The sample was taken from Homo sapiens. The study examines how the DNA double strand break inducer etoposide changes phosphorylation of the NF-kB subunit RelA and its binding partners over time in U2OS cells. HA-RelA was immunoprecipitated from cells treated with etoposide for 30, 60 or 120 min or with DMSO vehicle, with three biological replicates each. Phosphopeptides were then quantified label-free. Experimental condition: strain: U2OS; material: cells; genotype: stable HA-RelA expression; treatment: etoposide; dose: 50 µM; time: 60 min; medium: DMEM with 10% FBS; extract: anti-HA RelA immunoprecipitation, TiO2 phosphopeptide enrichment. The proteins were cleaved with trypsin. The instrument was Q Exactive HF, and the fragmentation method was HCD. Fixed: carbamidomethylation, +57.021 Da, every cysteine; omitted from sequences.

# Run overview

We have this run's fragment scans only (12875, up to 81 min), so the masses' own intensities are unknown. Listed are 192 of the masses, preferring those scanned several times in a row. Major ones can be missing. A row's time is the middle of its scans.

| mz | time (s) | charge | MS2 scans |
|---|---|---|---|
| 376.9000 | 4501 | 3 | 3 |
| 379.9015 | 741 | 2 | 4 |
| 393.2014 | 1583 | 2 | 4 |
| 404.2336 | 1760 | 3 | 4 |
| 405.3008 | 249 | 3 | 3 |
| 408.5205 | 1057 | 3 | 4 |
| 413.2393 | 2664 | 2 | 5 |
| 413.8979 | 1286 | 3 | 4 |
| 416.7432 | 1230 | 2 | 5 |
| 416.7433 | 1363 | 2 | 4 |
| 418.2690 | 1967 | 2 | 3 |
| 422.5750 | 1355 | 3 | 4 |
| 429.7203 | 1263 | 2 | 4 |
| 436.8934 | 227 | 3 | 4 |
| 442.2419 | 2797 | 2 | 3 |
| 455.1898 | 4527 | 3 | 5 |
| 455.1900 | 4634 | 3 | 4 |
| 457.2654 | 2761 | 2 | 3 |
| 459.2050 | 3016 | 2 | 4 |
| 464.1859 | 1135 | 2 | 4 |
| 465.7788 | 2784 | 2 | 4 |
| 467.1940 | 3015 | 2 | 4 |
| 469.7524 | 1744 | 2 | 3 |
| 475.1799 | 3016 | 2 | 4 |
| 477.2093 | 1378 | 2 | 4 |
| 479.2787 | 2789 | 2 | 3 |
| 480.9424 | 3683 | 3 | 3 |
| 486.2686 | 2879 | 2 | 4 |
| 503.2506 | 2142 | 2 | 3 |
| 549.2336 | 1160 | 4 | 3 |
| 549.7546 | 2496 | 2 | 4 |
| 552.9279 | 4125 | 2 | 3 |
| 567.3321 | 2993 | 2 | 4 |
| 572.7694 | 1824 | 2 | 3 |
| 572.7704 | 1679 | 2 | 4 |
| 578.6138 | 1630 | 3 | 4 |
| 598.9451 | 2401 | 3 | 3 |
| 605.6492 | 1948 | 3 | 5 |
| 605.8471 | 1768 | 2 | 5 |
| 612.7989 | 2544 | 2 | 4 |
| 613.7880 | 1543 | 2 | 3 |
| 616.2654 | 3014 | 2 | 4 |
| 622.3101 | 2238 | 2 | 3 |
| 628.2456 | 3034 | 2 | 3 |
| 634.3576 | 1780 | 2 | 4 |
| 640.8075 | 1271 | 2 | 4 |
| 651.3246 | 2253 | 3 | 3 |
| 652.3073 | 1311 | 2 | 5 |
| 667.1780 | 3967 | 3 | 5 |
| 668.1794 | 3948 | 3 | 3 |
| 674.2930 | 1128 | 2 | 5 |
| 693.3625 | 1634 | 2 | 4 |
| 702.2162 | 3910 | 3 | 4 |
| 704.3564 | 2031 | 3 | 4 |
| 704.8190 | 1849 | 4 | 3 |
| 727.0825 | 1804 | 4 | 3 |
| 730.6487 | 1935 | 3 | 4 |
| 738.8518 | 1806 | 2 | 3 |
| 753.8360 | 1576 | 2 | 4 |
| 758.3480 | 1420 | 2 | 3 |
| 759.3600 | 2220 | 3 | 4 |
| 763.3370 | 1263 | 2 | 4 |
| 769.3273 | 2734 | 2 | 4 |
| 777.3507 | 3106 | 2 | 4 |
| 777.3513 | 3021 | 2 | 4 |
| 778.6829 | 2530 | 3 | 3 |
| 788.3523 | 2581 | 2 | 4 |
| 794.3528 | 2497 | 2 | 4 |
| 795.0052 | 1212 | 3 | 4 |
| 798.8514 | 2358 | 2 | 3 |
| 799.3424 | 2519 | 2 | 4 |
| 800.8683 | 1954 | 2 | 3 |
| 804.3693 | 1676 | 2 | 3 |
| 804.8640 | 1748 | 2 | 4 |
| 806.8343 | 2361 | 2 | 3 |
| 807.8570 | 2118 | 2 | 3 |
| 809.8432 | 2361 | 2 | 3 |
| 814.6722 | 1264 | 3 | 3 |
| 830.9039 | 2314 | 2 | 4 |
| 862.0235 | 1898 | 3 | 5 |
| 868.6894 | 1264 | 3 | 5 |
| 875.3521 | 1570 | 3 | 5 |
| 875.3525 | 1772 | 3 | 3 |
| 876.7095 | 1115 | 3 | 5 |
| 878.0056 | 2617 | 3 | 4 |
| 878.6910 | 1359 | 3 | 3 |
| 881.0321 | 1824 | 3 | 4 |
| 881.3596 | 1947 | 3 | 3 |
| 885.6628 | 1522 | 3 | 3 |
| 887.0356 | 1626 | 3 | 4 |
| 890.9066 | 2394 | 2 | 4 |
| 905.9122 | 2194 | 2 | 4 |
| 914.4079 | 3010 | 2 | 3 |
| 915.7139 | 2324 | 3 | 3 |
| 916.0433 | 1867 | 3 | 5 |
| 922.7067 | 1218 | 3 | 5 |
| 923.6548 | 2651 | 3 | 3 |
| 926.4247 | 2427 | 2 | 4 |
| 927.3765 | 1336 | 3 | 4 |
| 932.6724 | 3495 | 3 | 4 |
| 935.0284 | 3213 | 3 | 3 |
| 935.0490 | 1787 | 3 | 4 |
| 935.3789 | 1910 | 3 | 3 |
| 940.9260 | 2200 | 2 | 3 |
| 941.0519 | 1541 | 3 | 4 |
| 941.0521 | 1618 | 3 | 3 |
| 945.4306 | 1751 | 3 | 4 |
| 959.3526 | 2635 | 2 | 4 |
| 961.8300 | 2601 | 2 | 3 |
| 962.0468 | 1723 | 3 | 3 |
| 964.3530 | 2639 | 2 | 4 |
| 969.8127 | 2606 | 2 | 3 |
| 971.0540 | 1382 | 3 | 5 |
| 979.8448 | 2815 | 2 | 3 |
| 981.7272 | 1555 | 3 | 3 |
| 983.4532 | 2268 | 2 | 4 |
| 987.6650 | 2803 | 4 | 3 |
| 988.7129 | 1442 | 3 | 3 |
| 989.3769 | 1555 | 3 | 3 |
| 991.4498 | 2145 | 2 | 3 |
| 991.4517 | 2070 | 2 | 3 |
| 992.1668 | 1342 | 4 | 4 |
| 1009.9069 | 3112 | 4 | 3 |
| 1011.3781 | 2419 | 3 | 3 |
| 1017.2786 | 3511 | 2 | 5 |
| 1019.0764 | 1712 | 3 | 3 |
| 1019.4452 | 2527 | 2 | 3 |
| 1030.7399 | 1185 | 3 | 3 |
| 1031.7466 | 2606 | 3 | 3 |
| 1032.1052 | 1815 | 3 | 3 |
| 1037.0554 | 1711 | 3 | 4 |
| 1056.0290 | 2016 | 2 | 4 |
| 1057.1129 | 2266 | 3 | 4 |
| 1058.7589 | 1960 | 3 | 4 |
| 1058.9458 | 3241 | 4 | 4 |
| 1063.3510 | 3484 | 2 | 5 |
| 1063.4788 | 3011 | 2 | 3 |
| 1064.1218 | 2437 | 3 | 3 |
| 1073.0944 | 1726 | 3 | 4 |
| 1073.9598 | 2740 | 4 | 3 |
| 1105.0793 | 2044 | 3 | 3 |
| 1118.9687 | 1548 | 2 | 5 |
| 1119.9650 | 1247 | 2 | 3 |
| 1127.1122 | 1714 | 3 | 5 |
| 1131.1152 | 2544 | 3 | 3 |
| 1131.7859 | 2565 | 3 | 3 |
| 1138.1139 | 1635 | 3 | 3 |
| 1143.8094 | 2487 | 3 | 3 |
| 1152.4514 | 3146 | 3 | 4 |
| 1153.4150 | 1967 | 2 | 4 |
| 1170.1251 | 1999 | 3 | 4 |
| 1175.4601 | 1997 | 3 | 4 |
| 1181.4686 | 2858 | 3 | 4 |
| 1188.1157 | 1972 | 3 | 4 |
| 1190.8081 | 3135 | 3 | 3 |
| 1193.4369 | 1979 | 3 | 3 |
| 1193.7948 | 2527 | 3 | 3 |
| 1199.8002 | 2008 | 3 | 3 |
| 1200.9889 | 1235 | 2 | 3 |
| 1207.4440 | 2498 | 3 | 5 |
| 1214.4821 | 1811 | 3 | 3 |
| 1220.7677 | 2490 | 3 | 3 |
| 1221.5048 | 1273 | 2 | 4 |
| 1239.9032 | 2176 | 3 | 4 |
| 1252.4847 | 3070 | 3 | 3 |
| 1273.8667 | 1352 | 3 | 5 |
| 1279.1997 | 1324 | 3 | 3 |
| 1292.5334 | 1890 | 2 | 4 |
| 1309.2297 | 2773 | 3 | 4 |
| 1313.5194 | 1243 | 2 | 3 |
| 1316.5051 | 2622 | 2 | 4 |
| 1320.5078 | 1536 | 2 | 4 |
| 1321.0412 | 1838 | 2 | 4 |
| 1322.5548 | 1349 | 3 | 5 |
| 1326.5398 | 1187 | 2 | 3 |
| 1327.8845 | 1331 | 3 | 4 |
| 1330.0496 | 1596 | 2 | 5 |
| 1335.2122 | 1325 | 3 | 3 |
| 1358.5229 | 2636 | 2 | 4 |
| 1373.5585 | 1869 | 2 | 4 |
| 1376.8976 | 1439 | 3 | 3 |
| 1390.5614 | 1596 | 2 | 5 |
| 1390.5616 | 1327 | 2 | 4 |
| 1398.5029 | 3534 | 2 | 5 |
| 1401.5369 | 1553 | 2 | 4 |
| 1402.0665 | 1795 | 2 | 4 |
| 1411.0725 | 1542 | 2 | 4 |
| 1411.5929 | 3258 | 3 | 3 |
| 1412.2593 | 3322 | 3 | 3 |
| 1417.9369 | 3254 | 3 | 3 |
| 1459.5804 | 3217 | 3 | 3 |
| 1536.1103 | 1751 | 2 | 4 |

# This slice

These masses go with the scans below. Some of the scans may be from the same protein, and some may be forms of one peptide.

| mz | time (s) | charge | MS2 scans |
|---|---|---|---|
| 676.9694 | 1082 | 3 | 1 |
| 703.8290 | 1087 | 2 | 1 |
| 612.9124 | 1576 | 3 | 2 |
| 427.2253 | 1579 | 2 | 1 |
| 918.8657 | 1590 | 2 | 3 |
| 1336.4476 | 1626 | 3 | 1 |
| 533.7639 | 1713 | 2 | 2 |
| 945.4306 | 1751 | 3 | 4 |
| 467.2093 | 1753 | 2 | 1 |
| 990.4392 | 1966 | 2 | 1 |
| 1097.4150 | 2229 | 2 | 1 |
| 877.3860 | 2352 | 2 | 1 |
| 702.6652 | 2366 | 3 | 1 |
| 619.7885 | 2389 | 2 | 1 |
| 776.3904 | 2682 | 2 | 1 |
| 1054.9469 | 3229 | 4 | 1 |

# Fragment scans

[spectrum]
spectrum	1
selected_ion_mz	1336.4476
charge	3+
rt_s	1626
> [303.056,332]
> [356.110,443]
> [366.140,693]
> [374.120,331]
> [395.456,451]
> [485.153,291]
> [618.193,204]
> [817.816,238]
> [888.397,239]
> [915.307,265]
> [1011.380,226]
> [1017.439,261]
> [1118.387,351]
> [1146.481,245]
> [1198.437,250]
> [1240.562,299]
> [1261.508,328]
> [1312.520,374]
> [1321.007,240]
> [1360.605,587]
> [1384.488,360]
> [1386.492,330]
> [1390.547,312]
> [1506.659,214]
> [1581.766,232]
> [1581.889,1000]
Rank 1: unknown

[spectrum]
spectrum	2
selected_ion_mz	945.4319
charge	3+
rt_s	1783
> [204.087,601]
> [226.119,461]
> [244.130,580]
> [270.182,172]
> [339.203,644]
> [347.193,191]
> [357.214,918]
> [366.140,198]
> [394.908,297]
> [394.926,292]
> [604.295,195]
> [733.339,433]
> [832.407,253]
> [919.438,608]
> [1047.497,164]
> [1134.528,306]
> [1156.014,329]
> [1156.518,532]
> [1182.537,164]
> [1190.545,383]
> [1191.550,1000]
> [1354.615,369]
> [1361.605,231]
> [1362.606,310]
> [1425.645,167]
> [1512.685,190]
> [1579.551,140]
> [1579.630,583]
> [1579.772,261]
Rank 1: DKLPST[Phospho]EVKEDSAYGSQSVEQEAEK
Match probability: 45%
Other candidates: DKLPS[Phospho]TEVKEDSAYGSQSVEQEAEK (prob. 35%); DKLPSTEVKEDS[Phospho]AYGSQSVEQEAEK (prob. 15%)
What each peak is for the leading candidate:
mz,ion
226.119,b(2)-H2O
244.130,b(2)
339.203,b(3)-H2O
347.193,y(3)
357.214,b(3)
604.295,y(5)
733.339,y(6)
832.407,y(7)
919.438,y(8)
1047.497,y(9)
1134.528,y(10)
1190.545,b(10)-NH3
1191.550,y(11)
1354.615,y(12)
1425.645,y(13)
1512.685,y(14)

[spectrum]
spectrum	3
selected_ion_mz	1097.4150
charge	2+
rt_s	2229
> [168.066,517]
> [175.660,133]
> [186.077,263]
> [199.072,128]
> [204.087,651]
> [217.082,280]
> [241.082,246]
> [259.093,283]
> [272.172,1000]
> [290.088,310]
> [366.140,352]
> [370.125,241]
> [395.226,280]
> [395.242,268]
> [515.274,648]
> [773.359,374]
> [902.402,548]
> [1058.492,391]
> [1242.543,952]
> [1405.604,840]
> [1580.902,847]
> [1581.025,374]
Rank 1: ESSEEEYDS[Phospho]GVEEEGWPR
Match probability: 90%
What each peak is:
mz,ion
199.072,b(2)-H2O
217.082,b(2)
241.082,internal EE-H2O
259.093,internal EE
272.172,y(2)
515.274,y(4)
773.359,y(6)
902.402,y(7)
1058.492,y(9)
1242.543,y(11)-H3PO4
1405.604,y(12)-H3PO4

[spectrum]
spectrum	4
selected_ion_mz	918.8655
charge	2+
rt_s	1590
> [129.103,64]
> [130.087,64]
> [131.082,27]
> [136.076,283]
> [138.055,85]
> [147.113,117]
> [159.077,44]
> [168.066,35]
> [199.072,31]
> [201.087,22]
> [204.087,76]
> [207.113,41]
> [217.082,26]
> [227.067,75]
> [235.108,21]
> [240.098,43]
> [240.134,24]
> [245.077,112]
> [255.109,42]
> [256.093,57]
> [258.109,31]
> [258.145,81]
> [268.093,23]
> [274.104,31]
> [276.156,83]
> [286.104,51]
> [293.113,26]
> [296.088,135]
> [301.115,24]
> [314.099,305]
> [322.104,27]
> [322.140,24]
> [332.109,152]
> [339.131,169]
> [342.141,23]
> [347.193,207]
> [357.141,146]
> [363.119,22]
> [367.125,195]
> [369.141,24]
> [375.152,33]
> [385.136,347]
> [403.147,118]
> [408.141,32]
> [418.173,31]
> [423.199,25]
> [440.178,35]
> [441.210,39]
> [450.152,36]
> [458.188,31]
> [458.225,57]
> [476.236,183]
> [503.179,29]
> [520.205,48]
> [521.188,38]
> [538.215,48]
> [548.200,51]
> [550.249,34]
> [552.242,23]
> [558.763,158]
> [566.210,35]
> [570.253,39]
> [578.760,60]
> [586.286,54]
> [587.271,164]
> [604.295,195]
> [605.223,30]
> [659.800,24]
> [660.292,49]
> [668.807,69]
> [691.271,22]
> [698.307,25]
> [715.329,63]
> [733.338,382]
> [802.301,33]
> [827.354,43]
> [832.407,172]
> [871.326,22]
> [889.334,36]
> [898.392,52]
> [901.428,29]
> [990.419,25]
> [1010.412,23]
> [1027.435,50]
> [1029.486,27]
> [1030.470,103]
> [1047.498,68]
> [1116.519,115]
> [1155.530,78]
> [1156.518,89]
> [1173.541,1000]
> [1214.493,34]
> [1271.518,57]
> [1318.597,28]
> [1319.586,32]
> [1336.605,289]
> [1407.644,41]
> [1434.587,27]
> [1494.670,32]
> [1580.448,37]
Rank 1: EDSAYGS[Phospho]QSVEQEAEK
Match probability: 99%
What each peak is:
mz,ion
129.103,y(1)-H2O
130.087,y(1)-NH3
131.082,internal SA-CO
136.076,imm(Y)
147.113,y(1)
159.077,internal SA
201.087,internal EA
207.113,internal AY-CO
217.082,a(2)
227.067,b(2)-H2O
235.108,internal AY
240.098,internal EQ-H2O
245.077,b(2)
256.093,internal DSA-H2O
258.109,internal EQ
258.145,y(2)-H2O
274.104,internal DSA
276.156,y(2)
314.099,b(3)-H2O
322.140,internal SAY
332.109,b(3)
347.193,y(3)
375.152,a(4)
385.136,b(4)-H2O
403.147,b(4)
458.188,internal EQEA
458.225,y(4)-H2O
476.236,y(4)
538.215,a(5)
548.200,b(5)-H2O
558.763,y(10)-H3PO4++
566.210,b(5)
586.286,y(5)-H2O
587.271,y(5)-NH3
604.295,y(5)
605.223,b(6)-H2O
668.807,y(12)-H3PO4++
715.329,y(6)-H2O
733.338,y(6)
832.407,y(7)
901.428,y(8)-H2O
1029.486,y(9)-H2O
1030.470,y(9)-NH3
1047.498,y(9)
1116.519,y(10)-H3PO4
1173.541,y(11)-H3PO4
1214.493,y(10)
1271.518,y(11)
1336.605,y(12)-H3PO4
1407.644,y(13)-H3PO4
1434.587,y(12)
1494.670,y(14)-H3PO4

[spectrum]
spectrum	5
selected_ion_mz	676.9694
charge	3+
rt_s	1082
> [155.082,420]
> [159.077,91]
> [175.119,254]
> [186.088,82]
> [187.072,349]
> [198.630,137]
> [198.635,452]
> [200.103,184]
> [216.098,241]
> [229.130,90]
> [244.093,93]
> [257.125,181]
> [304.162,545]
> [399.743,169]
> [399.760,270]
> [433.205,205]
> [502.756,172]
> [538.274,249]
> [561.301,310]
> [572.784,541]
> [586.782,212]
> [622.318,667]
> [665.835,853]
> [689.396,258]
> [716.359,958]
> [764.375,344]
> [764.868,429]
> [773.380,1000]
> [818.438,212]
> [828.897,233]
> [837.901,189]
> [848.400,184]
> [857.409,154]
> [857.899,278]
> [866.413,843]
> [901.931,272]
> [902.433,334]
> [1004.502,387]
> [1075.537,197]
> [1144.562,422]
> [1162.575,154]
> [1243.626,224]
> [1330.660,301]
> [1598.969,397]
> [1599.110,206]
Rank 1: GAAGENTSVS[Phospho]AGEEKKEER
Match probability: 99%
What each peak is:
mz,ion
159.077,internal GE-CO
175.119,y(1)
187.072,internal GE
200.103,b(3)
216.098,internal NT
229.130,a(4)
244.093,internal EN
257.125,b(4)
304.162,y(2)
433.205,y(3)
502.756,y(8)++
538.274,y(9)++
561.301,y(4)
572.784,y(10)-H3PO4++
622.318,y(11)-H3PO4++
665.835,y(12)-H3PO4++
689.396,y(5)
716.359,y(13)-H3PO4++
773.380,y(14)-H3PO4++
818.438,y(6)
837.901,y(15)-H3PO4++
866.413,y(16)-H3PO4++
901.931,y(17)-H3PO4++
902.433,y(17)-H3PO4++ M+1
1004.502,y(8)
1075.537,y(9)
1144.562,y(10)-H3PO4
1243.626,y(11)-H3PO4
1330.660,y(12)-H3PO4

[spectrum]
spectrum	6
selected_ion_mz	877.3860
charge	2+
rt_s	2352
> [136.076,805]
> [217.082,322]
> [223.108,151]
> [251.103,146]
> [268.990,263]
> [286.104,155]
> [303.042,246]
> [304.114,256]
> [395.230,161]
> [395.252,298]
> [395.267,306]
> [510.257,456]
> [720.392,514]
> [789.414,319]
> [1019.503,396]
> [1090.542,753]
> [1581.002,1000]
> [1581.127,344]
Rank 1: YSSEVATES[Phospho]PLDFTK
Match probability: 98%
What each peak is:
mz,ion
136.076,imm(Y)
217.082,internal SE
223.108,a(2)
251.103,b(2)
286.104,internal SSE-H2O
304.114,internal SSE
395.230,y(3)
510.257,y(4)
720.392,y(6)
789.414,y(7)-H3PO4
1019.503,y(9)-H3PO4
1090.542,y(10)-H3PO4

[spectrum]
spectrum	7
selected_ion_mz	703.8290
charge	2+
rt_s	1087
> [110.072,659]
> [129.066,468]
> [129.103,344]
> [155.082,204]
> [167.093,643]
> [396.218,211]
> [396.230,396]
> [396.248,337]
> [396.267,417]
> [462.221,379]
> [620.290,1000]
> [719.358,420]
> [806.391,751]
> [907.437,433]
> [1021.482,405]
Rank 1: GAAGENTSVSAGEEK
Match probability: 99%
What each peak is:
mz,ion
129.066,b(2)
129.103,y(1)-H2O
462.221,y(4)
620.290,y(6)
719.358,y(7)
806.391,y(8)
907.437,y(9)
1021.482,y(10)

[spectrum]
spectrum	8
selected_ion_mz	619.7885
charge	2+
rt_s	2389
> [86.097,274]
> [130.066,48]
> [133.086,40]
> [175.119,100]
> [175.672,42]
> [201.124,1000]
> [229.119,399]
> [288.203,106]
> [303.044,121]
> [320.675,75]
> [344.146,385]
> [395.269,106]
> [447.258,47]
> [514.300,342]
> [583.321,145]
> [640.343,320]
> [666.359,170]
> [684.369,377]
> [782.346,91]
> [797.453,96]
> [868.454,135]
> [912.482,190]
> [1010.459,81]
Rank 1: DLDITS[Phospho]PELR
Match probability: 98%
What each peak is:
mz,ion
86.097,imm(L/I)
175.119,y(1)
201.124,a(2)
229.119,b(2)
288.203,y(2)
344.146,b(3)
514.300,y(4)
583.321,y(5)-H3PO4
684.369,y(6)-H3PO4
782.346,y(6)
797.453,y(7)-H3PO4
912.482,y(8)-H3PO4
1010.459,y(8)

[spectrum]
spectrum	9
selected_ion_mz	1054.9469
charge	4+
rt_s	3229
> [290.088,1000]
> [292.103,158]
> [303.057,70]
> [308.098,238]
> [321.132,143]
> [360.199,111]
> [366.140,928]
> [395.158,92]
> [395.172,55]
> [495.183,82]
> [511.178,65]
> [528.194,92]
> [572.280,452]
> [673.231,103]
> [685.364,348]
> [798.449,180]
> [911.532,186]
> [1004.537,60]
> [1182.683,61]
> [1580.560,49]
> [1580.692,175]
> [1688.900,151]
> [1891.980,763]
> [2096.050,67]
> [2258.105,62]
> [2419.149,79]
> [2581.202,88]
Rank 1: no peptide assigned

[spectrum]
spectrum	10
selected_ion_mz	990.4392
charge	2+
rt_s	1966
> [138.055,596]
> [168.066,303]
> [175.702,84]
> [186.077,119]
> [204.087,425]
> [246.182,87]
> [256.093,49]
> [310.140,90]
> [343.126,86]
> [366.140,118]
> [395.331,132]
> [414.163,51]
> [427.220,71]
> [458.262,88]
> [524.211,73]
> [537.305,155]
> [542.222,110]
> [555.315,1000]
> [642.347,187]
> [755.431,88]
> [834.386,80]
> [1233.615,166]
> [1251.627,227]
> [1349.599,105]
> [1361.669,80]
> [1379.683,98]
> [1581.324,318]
Rank 1: DSASAAGAPSS[Phospho]QDLSPPDVK
Match probability: 50%
Other candidates: DSASAAGAPS[Phospho]SQDLSPPDVK (prob. 40%)
What each peak is for the leading candidate:
mz,ion
246.182,y(2)
256.093,b(3)-H2O
310.140,internal PPD
343.126,b(4)-H2O
414.163,b(5)-H2O
458.262,y(4)
537.305,y(5)-H2O
542.222,b(7)-H2O
555.315,y(5)
642.347,y(6)
755.431,y(7)
1251.627,y(12)-H3PO4
1349.599,y(12)
1379.683,y(14)-H3PO4

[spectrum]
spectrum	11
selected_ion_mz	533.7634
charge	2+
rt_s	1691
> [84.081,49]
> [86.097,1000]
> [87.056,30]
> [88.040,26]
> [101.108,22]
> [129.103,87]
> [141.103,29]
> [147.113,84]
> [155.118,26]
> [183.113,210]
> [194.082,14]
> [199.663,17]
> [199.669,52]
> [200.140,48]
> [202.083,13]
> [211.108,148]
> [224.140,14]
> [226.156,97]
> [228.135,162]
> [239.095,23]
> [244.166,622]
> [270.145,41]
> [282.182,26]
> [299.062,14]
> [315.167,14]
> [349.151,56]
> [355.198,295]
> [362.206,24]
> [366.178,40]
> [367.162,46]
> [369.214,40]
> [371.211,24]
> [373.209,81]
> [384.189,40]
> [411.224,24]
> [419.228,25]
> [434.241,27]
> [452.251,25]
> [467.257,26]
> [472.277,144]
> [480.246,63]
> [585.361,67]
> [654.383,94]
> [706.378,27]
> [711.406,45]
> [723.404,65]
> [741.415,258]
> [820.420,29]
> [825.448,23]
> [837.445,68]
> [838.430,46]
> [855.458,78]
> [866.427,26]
Rank 1: LNSS[Phospho]IVEPK
Match probability: 95%
What each peak is:
mz,ion
84.081,imm(K-NH3)
86.097,imm(L/I)
87.056,imm(N)
101.108,imm(K)
129.103,y(1)-H2O
147.113,y(1)
200.140,a(2)
202.083,internal NS
211.108,b(2)-NH3
226.156,y(2)-H2O
228.135,b(2)
244.166,y(2)
315.167,b(3)
355.198,y(3)-H2O
371.211,y(7)-H3PO4++
373.209,y(3)
384.189,b(4)-H3PO4
472.277,y(4)
585.361,y(5)
654.383,y(6)-H3PO4
741.415,y(7)-H3PO4
855.458,y(8)-H3PO4

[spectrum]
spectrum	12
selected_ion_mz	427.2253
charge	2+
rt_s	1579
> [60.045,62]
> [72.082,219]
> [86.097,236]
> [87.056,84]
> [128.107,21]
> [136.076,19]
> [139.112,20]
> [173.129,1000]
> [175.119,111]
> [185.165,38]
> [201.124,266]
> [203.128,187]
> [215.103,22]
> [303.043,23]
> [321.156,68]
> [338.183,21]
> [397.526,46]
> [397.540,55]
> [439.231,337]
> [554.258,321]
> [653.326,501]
Rank 1: SLVDTYR
Match probability: 99%
What each peak is:
mz,ion
60.045,a(1)
72.082,imm(V)
86.097,imm(L/I)
136.076,imm(Y)
173.129,a(2)
175.119,y(1)
201.124,b(2)
215.103,internal VD
321.156,y(2)-NH3
338.183,y(2)
439.231,y(3)
554.258,y(4)
653.326,y(5)

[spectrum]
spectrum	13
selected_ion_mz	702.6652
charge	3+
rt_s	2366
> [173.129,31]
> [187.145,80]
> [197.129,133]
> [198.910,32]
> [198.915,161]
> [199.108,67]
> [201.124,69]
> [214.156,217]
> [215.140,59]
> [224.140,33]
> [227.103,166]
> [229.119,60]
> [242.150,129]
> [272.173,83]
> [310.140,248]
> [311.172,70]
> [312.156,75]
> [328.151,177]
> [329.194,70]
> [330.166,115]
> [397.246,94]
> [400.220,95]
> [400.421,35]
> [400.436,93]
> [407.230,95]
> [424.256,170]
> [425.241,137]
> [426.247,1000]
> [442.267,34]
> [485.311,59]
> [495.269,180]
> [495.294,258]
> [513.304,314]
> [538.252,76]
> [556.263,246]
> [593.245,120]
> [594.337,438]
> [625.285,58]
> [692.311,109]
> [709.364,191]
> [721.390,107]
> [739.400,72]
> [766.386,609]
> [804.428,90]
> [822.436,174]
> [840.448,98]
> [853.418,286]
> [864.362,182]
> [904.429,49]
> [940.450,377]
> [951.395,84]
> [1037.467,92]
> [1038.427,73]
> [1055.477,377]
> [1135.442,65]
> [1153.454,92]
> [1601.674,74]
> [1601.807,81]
Rank 1: QISLAPETLDSSGDVS[Phospho]PGPR
Match probability: 99%
What each peak is:
mz,ion
173.129,internal IS-CO
187.145,internal TL-CO
197.129,internal TL-H2O
199.108,internal PE-CO
201.124,internal IS
214.156,a(2)
215.140,internal TL
224.140,b(2)-H2O
227.103,internal PE
229.119,internal LD
242.150,b(2)
272.173,y(2)
310.140,internal PET-H2O
311.172,b(3)-H2O
312.156,b(3)-NH3
328.151,internal PET
329.194,y(3)
330.166,internal TLD
424.256,b(4)-H2O
425.241,b(4)-NH3
426.247,y(4)
442.267,b(4)
485.311,a(5)
495.269,y(5)-H3PO4
495.294,b(5)-H2O
513.304,b(5)
556.263,internal PETLD
593.245,y(5)
594.337,y(6)-H3PO4
692.311,y(6)
709.364,y(7)-H3PO4
721.390,b(7)-H2O
739.400,b(7)
766.386,y(8)-H3PO4
822.436,b(8)-H2O
840.448,b(8)
853.418,y(9)-H3PO4
864.362,y(8)
940.450,y(10)-H3PO4
951.395,y(9)
1038.427,y(10)
1055.477,y(11)-H3PO4
1135.442,y(11)-H2O
1153.454,y(11)

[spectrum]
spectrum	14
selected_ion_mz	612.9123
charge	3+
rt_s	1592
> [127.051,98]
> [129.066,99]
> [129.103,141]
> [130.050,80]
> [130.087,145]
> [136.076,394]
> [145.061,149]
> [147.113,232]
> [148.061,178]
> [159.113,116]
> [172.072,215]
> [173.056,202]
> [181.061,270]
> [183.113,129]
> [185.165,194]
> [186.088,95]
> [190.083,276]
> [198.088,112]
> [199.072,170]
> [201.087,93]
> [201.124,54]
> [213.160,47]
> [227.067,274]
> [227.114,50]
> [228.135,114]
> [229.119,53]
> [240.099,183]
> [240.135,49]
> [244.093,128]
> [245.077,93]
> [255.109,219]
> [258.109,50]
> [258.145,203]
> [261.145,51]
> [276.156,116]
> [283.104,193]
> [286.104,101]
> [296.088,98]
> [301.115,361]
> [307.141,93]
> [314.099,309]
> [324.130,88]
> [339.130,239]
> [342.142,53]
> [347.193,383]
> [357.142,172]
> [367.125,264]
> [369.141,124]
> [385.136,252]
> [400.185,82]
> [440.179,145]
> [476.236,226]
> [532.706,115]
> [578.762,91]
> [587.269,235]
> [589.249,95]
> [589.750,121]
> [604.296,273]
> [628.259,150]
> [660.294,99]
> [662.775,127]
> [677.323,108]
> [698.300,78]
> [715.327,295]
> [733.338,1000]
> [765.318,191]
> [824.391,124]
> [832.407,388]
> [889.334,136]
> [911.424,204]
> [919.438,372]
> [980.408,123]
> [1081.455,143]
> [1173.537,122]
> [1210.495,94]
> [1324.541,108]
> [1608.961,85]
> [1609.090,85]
The same neutral mass as scan 4, in a different charge state and at about the same time. A modification may sit on another residue here, which would move the fragments between the two sites. Recurring here: scan 4's b(2), y(1), y(2), y(3), y(4), y(5), y(6) and y(7).
Rank 1: EDS[Phospho]AYGSQSVEQEAEK
Match probability: 60%
Other candidates: EDSAYGS[Phospho]QSVEQEAEK (prob. 25%); EDSAY[Phospho]GSQSVEQEAEK (prob. 10%)
What each peak is for the leading candidate:
mz,ion
127.051,internal GS-H2O
129.103,y(1)-H2O
130.087,y(1)-NH3
136.076,imm(Y)
145.061,internal GS
147.113,y(1)
201.087,internal EA
201.124,internal VE-CO
227.067,b(2)-H2O
229.119,internal VE
240.099,internal EQ-H2O
245.077,b(2)
258.109,internal EQ
258.145,y(2)-H2O
276.156,y(2)
314.099,b(3)-H3PO4
347.193,y(3)
385.136,b(4)-H3PO4
476.236,y(4)
587.269,y(5)-NH3
604.296,y(5)
715.327,y(6)-H2O
733.338,y(6)
832.407,y(7)
919.438,y(8)
1173.537,y(11)-H2O
Apparently also in the isolation window: DGQVINETSQHHDDLE, charge 3, m/z 612.94; its peaks: y(1) 148.061, b(2) 173.056, y(2) 261.145, b(3) 301.115, b(4) 400.185, y(5) 628.259, y(6) 765.318, y(8) 980.408, y(9) 1081.455, y(10) 1210.495, y(11) 1324.541

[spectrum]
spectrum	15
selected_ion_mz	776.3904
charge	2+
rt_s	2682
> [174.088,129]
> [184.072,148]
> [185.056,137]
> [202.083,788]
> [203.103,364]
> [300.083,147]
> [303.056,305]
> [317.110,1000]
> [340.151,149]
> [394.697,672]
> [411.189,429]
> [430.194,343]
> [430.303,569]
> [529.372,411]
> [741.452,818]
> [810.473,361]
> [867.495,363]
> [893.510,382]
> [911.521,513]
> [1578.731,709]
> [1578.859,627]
Rank 1: NSDLLTS[Phospho]PDVGLLK
Match probability: 98%
What each peak is:
mz,ion
174.088,a(2)
184.072,b(2)-H2O
185.056,b(2)-NH3
202.083,b(2)
300.083,b(3)-NH3
317.110,b(3)
430.194,b(4)
430.303,y(4)
529.372,y(5)
741.452,y(7)
810.473,y(8)-H3PO4
911.521,y(9)-H3PO4

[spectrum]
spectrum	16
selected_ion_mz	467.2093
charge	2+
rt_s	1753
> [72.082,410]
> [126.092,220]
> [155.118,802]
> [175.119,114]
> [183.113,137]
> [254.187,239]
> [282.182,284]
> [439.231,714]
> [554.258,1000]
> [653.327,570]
Compared with scan 12, this peptide measures about 79.97 Da heavier. Shared peaks include scan 12's y(1), y(3), y(4) and y(5).
Rank 1: S[Phospho]LVDTYR
Match probability: 99%
What each peak is:
mz,ion
72.082,imm(V)
175.119,y(1)
183.113,b(2)-H3PO4
282.182,b(3)-H3PO4
439.231,y(3)
554.258,y(4)
653.327,y(5)

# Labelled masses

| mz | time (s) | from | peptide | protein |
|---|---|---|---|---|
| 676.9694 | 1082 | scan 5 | GAAGENTSVS[Phospho]AGEEKKEER | TSPYL5 |
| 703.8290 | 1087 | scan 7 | GAAGENTSVSAGEEK | TSPYL5 |
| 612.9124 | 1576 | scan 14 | EDS[Phospho]AYGSQSVEQEAEK (site uncertain) | NFKB2 |
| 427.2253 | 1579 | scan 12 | SLVDTYR | NFKB2 |
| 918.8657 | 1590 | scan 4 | EDSAYGS[Phospho]QSVEQEAEK | NFKB2 |
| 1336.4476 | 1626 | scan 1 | unknown | - |
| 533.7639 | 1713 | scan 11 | LNSS[Phospho]IVEPK | NFKB2 |
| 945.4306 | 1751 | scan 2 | DKLPST[Phospho]EVKEDSAYGSQSVEQEAEK (site uncertain) | a variant or close relative of NFKB2 |
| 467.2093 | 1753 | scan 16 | S[Phospho]LVDTYR | NFKB2 |
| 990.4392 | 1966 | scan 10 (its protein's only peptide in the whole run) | DSASAAGAPSS[Phospho]QDLSPPDVK (site uncertain) | ZFTA (rests on one peptide) |
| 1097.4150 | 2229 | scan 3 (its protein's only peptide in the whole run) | ESSEEEYDS[Phospho]GVEEEGWPR | CLPX (rests on one peptide) |
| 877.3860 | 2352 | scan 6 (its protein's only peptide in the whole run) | YSSEVATES[Phospho]PLDFTK | NOC3L (rests on one peptide) |
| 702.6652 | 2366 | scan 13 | QISLAPETLDSSGDVS[Phospho]PGPR | ARHGEF40 |
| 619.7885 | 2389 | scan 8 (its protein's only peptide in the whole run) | DLDITS[Phospho]PELR | TRIM21 (rests on one peptide) |
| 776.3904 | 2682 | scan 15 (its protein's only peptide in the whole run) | NSDLLTS[Phospho]PDVGLLK | JUN (rests on one peptide) |
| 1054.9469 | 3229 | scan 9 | unknown | - |

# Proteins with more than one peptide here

- Scans 2, 4, 11, 12, 14 and 16: 4 peptides of Nuclear factor NF-kappa-B p100 subunit (NFKB2, Q00653) or of its close relatives.
- Scans 5 and 7: 2 peptides of Testis-specific Y-encoded-like protein 5 (TSPYL5, Q86VY4). These scans cover residues 171-189 of its 417 residues.